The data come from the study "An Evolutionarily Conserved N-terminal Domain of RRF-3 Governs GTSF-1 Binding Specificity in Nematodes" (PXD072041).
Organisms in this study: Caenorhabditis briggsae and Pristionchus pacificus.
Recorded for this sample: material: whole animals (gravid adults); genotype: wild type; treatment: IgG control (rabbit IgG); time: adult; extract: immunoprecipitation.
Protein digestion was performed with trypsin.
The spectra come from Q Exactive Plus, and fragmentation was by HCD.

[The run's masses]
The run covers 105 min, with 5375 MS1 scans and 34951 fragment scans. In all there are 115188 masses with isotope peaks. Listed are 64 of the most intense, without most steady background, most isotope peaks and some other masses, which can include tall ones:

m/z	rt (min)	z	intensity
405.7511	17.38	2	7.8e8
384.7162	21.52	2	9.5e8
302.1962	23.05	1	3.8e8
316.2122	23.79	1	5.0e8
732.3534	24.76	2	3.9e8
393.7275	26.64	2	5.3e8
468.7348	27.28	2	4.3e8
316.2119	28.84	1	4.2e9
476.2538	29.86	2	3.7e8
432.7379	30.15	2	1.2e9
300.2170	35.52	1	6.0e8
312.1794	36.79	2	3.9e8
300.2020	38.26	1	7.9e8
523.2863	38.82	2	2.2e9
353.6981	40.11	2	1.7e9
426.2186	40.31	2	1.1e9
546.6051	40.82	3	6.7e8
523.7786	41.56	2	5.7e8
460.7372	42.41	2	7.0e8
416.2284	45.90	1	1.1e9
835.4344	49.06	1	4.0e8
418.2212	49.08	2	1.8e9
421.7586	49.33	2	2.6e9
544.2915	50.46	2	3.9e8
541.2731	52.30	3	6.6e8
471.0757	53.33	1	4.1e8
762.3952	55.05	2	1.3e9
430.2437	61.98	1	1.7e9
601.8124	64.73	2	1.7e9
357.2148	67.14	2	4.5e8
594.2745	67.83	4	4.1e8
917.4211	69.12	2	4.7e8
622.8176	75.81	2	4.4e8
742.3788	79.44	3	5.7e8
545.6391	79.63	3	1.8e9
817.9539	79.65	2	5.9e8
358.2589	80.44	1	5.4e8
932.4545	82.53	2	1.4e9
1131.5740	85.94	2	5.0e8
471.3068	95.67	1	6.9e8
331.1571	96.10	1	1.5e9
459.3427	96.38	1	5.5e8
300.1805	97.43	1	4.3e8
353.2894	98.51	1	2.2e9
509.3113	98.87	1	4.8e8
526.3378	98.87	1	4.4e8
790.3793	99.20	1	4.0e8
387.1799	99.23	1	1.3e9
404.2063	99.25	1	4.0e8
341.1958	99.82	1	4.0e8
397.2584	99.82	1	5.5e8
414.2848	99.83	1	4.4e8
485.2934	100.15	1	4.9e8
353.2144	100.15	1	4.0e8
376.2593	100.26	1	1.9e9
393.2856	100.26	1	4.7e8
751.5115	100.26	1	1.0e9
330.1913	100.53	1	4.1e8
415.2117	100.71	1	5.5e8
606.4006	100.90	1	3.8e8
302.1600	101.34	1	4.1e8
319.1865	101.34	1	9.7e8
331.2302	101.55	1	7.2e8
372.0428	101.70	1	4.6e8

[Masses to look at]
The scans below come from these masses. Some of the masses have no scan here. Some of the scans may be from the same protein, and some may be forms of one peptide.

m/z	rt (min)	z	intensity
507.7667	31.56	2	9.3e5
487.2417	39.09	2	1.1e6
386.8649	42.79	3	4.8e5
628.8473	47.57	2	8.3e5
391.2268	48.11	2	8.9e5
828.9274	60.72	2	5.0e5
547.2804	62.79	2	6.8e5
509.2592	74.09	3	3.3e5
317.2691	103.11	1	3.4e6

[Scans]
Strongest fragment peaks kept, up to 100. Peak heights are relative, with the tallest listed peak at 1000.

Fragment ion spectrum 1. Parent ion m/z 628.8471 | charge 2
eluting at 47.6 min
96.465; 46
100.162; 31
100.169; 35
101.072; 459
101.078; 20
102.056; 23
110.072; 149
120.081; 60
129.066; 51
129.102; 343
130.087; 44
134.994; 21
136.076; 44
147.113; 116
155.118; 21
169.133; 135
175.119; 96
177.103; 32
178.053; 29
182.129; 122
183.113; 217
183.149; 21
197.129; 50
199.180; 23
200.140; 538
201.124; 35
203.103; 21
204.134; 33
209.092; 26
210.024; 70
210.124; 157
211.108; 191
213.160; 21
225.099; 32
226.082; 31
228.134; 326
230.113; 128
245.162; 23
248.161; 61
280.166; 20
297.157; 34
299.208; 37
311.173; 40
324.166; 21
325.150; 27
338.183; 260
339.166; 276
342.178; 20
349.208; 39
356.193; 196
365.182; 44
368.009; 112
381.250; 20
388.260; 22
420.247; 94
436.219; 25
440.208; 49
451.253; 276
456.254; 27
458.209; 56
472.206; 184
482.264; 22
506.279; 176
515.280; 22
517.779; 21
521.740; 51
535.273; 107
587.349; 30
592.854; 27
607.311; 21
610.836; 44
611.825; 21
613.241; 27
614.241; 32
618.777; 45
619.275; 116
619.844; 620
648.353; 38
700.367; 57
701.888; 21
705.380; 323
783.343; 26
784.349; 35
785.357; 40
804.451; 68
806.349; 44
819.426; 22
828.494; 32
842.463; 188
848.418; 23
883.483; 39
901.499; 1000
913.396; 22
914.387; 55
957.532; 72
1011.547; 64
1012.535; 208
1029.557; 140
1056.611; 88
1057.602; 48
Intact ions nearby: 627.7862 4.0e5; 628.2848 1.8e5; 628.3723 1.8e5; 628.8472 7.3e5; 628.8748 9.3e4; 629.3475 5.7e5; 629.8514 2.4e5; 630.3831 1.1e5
Ranked matches:
#1 QVQPVGLDATTK	confident, 99%
Fragment annotation: y1 = 147.113; y2 = 248.161; y3 = 349.208; y4 = 420.247; y5 = 535.273; y6 = 648.353; y7 = 705.380; y8 = 804.451; y9 = 901.499; y9 2+ = 451.253; y10 = 1029.557; y10 2+ = 515.280; b2 = 228.134; b3 = 356.193; y1-H2O = 129.102; y1-NH3 = 130.087; y9-H2O = 883.483; y10-H2O = 1011.547; y10-NH3 = 1012.535; y10-H2O 2+ = 506.279; b2-H2O = 210.124; b2-NH3 = 211.108; b3-H2O = 338.183; b3-NH3 = 339.166; b4-NH3 = 436.219; a1 = 101.072; a2 = 200.140; p-H2O 2+ = 619.844; internal PV-CO = 169.133; internal PV = 197.129; internal TT = 203.103; internal PVGLD = 482.264

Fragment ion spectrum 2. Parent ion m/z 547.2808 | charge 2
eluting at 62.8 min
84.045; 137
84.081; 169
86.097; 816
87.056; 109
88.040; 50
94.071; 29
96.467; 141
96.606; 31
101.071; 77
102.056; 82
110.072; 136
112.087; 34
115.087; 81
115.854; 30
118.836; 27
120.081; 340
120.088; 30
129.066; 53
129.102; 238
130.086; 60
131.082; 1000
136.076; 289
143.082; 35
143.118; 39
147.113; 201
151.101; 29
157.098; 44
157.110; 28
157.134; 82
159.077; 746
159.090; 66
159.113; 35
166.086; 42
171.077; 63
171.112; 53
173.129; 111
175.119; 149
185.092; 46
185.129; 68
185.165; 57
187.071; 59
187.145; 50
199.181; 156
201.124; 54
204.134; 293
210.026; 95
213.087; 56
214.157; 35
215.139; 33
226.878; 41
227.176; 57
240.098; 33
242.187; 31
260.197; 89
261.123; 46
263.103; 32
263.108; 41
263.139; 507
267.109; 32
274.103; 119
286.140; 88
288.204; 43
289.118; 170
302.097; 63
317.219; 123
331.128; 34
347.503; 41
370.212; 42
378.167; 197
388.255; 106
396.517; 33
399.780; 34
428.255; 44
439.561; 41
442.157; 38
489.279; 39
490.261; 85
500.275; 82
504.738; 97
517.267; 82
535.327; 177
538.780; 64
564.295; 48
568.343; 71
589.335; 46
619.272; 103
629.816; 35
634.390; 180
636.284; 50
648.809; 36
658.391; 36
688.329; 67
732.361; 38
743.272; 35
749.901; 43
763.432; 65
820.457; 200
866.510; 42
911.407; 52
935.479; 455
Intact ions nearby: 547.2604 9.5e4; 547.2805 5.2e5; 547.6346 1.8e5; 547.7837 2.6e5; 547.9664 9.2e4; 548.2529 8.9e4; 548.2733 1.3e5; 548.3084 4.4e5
Ranked matches:
#1 SADGEVFAIGK	confident, 99%
Fragment annotation: y1 = 147.113; y2 = 204.134; y3 = 317.219; y4 = 388.255; y5 = 535.327; y6 = 634.390; y7 = 763.432; y8 = 820.457; y9 = 935.479; b2 = 159.077; b3 = 274.103; b4 = 331.128; y1-H2O = 129.102; y1-NH3 = 130.086; b5-H2O = 442.157; a2 = 131.082; internal IG-CO = 143.118; internal AI-CO = 157.134; internal IG = 171.112; internal AI = 185.129; internal AD = 187.071; internal GEV = 286.140; internal DGE = 302.097; E-H2O immonium = 84.045; K-NH3 immonium = 84.081; L/I immonium = 86.097; D immonium = 88.040; E immonium = 102.056; F immonium = 120.081

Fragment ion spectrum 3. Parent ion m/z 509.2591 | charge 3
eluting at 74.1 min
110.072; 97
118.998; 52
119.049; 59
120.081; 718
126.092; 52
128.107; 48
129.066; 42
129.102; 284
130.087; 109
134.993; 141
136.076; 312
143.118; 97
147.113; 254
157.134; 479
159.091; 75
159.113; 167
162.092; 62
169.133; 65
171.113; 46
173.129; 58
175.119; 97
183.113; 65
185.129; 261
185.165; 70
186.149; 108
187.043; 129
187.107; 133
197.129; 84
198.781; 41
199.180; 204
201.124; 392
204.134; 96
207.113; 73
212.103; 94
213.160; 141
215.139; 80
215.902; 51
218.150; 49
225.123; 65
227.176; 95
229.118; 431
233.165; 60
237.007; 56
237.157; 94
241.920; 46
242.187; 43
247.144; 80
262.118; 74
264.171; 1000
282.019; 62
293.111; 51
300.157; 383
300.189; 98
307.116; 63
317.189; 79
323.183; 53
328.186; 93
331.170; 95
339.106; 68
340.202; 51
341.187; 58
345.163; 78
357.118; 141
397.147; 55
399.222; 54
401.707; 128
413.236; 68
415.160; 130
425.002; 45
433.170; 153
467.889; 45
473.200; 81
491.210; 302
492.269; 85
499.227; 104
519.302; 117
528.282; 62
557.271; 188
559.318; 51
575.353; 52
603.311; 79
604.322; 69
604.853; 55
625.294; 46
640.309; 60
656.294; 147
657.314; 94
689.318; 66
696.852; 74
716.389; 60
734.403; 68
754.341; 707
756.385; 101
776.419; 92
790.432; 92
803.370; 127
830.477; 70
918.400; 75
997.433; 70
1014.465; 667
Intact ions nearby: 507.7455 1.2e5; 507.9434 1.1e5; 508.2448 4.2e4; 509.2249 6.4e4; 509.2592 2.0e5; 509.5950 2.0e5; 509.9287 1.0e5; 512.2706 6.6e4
Ranked matches:
#1 LADLVPNFADEHGK	confident, 98%
Fragment annotation: y1 = 147.113; y2 = 204.134; y7 = 803.370; y9 = 1014.465; y10 2+ = 557.271; b2 = 185.129; b3 = 300.157; b4 = 413.236; y1-H2O = 129.102; y1-NH3 = 130.087; y2-NH3 = 187.107; y3-H2O = 323.183; y9-NH3 = 997.433; y9-NH3 2+ = 499.227; a2 = 157.134; internal DLV = 328.186; internal ADLV = 399.222; H immonium = 110.072; F immonium = 120.081

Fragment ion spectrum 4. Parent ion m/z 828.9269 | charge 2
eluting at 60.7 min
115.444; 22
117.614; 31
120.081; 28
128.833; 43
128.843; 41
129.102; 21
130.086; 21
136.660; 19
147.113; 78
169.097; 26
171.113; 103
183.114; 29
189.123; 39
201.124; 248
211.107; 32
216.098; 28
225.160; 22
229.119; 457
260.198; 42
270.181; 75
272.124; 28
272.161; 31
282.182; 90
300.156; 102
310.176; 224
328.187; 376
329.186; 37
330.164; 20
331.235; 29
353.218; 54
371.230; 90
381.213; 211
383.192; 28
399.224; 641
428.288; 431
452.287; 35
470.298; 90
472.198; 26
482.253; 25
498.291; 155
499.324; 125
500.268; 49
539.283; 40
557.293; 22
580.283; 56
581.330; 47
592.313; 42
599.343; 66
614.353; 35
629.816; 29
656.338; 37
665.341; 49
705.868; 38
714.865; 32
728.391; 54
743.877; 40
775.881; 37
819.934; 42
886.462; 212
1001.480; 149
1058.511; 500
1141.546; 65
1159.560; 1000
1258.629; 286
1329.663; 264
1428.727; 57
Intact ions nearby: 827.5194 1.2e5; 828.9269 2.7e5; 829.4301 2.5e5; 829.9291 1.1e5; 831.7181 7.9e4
Ranked matches:
#1 EVVAVTGDGTNDAPALK	confident, 99%
Fragment annotation: y1 = 147.113; y2 = 260.198; y3 = 331.235; y4 = 428.288; y5 = 499.324; y6 = 614.353; y7 = 728.391; y9 = 886.462; y10 = 1001.480; y11 = 1058.511; y12 = 1159.560; y12 2+ = 580.283; y13 = 1258.629; y13 2+ = 629.816; y14 = 1329.663; y14 2+ = 665.341; y15 = 1428.727; y15 2+ = 714.865; b2 = 229.119; b3 = 328.187; b4 = 399.224; b5 = 498.291; b6 = 599.343; y1-H2O = 129.102; y1-NH3 = 130.086; y12-H2O = 1141.546; y14-H2O 2+ = 656.338; y15-H2O 2+ = 705.868; b2-H2O = 211.107; b3-H2O = 310.176; b4-H2O = 381.213; b6-H2O = 581.330; a2 = 201.124; a4 = 371.230; a5 = 470.298; internal AP = 169.097; internal VA = 171.113; internal TN = 216.098; internal VVA = 270.181; internal AVT = 272.161; internal PAL = 282.182; internal APAL = 353.218

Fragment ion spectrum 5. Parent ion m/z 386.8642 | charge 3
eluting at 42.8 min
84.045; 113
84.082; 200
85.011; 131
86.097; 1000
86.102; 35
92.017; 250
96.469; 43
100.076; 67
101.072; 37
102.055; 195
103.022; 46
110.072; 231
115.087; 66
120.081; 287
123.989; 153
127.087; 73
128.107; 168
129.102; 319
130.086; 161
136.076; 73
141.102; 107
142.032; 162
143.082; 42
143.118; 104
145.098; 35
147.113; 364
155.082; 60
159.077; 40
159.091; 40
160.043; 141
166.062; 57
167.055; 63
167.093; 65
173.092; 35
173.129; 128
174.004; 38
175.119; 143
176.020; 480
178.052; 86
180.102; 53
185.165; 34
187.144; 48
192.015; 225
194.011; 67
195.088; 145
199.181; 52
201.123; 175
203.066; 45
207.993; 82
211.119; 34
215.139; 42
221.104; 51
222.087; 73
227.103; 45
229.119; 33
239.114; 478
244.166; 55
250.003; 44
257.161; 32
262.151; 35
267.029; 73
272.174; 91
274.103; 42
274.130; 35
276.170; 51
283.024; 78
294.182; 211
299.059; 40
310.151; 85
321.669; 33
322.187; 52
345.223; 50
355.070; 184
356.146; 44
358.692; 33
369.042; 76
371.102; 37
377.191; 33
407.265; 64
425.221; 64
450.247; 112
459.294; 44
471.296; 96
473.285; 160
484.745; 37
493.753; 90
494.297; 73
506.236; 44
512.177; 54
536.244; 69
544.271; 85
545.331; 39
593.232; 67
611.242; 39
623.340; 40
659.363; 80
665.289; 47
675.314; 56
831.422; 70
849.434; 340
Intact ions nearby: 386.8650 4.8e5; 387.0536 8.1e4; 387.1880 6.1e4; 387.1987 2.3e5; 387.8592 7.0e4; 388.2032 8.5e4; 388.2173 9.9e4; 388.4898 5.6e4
Ranked matches:
#1 ATHPEESLFK	confident, 99%
Fragment annotation: y1 = 147.113; y2 = 294.182; y3 = 407.265; y4 = 494.297; y5 = 623.340; y7 = 849.434; y7 2+ = 425.221; y8 2+ = 493.753; y9 2+ = 544.271; b2 = 173.092; b3 = 310.151; b5 = 536.244; b6 = 665.289; y1-H2O = 129.102; y1-NH3 = 130.086; y2-H2O = 276.170; y7-H2O = 831.422; y8-H2O 2+ = 484.745; b2-H2O = 155.082; a2 = 145.098; internal PEE = 356.146; E-H2O immonium = 84.045; K-NH3 immonium = 84.082; L/I immonium = 86.097; E immonium = 102.055; H immonium = 110.072; F immonium = 120.081

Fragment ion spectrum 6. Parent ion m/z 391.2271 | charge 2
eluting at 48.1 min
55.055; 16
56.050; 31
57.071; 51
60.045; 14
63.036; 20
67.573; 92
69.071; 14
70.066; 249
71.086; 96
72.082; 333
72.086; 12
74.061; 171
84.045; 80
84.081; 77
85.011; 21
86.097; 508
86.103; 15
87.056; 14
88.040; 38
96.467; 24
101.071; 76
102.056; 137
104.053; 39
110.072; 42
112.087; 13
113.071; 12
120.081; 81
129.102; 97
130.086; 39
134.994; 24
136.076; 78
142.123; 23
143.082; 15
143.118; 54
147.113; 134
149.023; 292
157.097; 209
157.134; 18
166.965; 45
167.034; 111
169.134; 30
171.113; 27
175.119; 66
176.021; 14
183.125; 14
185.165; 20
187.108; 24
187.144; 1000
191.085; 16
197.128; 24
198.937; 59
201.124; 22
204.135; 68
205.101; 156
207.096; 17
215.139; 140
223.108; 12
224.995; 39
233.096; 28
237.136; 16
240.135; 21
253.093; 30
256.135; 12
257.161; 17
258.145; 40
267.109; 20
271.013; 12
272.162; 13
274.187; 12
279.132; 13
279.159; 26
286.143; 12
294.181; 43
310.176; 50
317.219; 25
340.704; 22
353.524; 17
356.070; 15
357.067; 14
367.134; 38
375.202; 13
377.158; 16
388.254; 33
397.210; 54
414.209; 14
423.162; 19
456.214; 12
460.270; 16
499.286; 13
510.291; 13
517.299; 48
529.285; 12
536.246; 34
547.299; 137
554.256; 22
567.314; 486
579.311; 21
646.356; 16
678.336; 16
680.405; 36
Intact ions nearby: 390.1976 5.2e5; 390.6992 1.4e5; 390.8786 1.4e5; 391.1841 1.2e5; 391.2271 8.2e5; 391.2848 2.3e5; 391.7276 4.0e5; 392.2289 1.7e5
Ranked matches:
#1 TIGLSYK	confident, 99%
Fragment annotation: y1 = 147.113; y2 = 310.176; y3 = 397.210; y4 = 510.291; y5 = 567.314; y6 = 680.405; y6 2+ = 340.704; b2 = 215.139; b3 = 272.162; y1-H2O = 129.102; y1-NH3 = 130.086; b2-H2O = 197.128; a1 = 74.061; a2 = 187.144; internal IG-CO = 143.118; internal IG = 171.113; internal LS = 201.124; internal GLS-H2O = 240.135; internal GLS = 258.145; S immonium = 60.045; K-NH3 immonium = 84.081; L/I immonium = 86.097; Y immonium = 136.076

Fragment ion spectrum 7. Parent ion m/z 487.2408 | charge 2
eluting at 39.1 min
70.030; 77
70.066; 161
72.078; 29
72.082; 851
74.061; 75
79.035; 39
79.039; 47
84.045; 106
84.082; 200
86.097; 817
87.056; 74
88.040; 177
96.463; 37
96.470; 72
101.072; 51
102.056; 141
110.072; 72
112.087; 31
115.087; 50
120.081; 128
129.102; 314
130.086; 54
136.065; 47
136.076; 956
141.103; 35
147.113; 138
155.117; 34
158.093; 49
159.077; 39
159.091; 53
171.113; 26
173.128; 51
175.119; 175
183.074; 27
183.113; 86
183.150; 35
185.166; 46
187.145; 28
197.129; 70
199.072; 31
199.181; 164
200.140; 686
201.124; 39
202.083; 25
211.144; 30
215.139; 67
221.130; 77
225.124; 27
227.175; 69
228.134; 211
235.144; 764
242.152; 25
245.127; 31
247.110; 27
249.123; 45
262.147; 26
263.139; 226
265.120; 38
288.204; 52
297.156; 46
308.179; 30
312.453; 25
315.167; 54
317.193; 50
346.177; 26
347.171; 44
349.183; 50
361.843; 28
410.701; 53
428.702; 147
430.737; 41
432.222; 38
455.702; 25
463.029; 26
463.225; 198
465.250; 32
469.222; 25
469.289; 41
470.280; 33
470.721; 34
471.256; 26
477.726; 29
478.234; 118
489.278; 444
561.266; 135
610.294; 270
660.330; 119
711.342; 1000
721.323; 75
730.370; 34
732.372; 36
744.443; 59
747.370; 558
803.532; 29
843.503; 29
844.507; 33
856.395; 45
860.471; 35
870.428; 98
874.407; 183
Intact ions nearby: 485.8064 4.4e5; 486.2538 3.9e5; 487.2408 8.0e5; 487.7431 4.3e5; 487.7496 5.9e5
Ranked matches:
#1 VYTFNSSR	confident, 99%
Fragment annotation: y1 = 175.119; y3 = 349.183; y4 = 463.225; y5 = 610.294; y6 = 711.342; y7 = 874.407; b2 = 263.139; y1-NH3 = 158.093; y6-H2O 2+ = 347.171; y7-H2O = 856.395; y7-H2O 2+ = 428.702; b2-H2O = 245.127; b3-H2O = 346.177; a2 = 235.144; p-H2O 2+ = 478.234; internal NS = 202.083; internal TF-CO = 221.130; internal YT-H2O = 247.110; internal TF = 249.123; internal YT = 265.120; V immonium = 72.082; T immonium = 74.061; N immonium = 87.056; R-NH3 immonium = 112.087; F immonium = 120.081; Y immonium = 136.076

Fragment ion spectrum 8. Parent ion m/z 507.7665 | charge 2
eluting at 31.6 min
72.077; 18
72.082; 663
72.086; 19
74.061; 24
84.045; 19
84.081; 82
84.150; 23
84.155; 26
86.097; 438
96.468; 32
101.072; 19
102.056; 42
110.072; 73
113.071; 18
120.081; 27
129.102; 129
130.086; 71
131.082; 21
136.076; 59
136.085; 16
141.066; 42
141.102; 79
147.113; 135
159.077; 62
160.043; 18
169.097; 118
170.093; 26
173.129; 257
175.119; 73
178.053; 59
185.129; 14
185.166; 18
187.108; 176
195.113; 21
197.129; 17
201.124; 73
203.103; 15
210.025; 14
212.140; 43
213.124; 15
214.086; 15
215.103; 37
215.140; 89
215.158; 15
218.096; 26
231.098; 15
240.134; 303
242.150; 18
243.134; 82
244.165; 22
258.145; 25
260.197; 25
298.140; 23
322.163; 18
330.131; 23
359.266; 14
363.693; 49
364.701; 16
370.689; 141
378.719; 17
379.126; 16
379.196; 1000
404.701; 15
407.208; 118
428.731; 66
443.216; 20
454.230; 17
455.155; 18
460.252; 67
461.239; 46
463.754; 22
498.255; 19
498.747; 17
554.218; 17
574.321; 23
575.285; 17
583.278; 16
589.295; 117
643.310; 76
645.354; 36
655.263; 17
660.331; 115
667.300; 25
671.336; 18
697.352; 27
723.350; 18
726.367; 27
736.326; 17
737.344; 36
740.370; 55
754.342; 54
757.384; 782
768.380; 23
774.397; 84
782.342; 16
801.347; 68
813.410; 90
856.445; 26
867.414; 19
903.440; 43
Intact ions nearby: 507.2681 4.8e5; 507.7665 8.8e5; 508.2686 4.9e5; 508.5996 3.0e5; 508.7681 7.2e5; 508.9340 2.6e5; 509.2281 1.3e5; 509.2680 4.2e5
Ranked matches:
#1 GTVPAEGVER	likely, 80%
Fragment annotation: y1 = 175.119; y4 = 460.252; y5 = 589.295; y6 = 660.331; y7 = 757.384; y7 2+ = 379.196; y8 = 856.445; y8 2+ = 428.731; b2 = 159.077; b3 = 258.145; y6-NH3 = 643.310; b2-H2O = 141.066; b3-H2O = 240.134; a2 = 131.082; internal PA-CO = 141.102; internal PA = 169.097; internal TV-CO = 173.129; internal VP = 197.129; internal TV = 201.124; internal PAE = 298.140; internal PAEGV = 454.230; V immonium = 72.082; T immonium = 74.061; E-H2O immonium = 84.045; E immonium = 102.056

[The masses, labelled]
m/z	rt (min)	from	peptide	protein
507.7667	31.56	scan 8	GTVPAEGVER (uncertain)	Ran-3 (A0A2A6B9D4), if the peptide is right
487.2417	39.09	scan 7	VYTFNSSR	Calcium-transporting ATPase (A0A2A6CMP4)
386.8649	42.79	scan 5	ATHPEESLFK	Calcium-transporting ATPase (A0A2A6CMP4)
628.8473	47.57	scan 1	QVQPVGLDATTK	Calcium-transporting ATPase (A0A2A6CMP4)
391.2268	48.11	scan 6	TIGLSYK	Calcium-transporting ATPase (A0A2A6CMP4)
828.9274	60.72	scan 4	EVVAVTGDGTNDAPALK	Calcium-transporting ATPase (A0A2A6CMP4)
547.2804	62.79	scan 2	SADGEVFAIGK	Ran-3 (A0A2A6B9D4)
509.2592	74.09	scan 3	LADLVPNFADEHGK	Ran-3 (A0A2A6B9D4)
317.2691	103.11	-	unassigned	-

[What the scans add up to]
- Scans 1, 4, 5, 6 and 7: 5 peptides of Calcium-transporting ATPase (WBGene00117058, A0A2A6CMP4, Pristionchus pacificus). These scans cover residues 445-456, 510-527, 592-598 and 746-762 of its 1183 residues.
- Scans 2 and 3: 2 peptides of Ran-3 (WBGene00112149, A0A2A6B9D4, Pristionchus pacificus). These scans cover residues 264-277 and 489-499 of its 610 residues. Scan 8 may belong here too.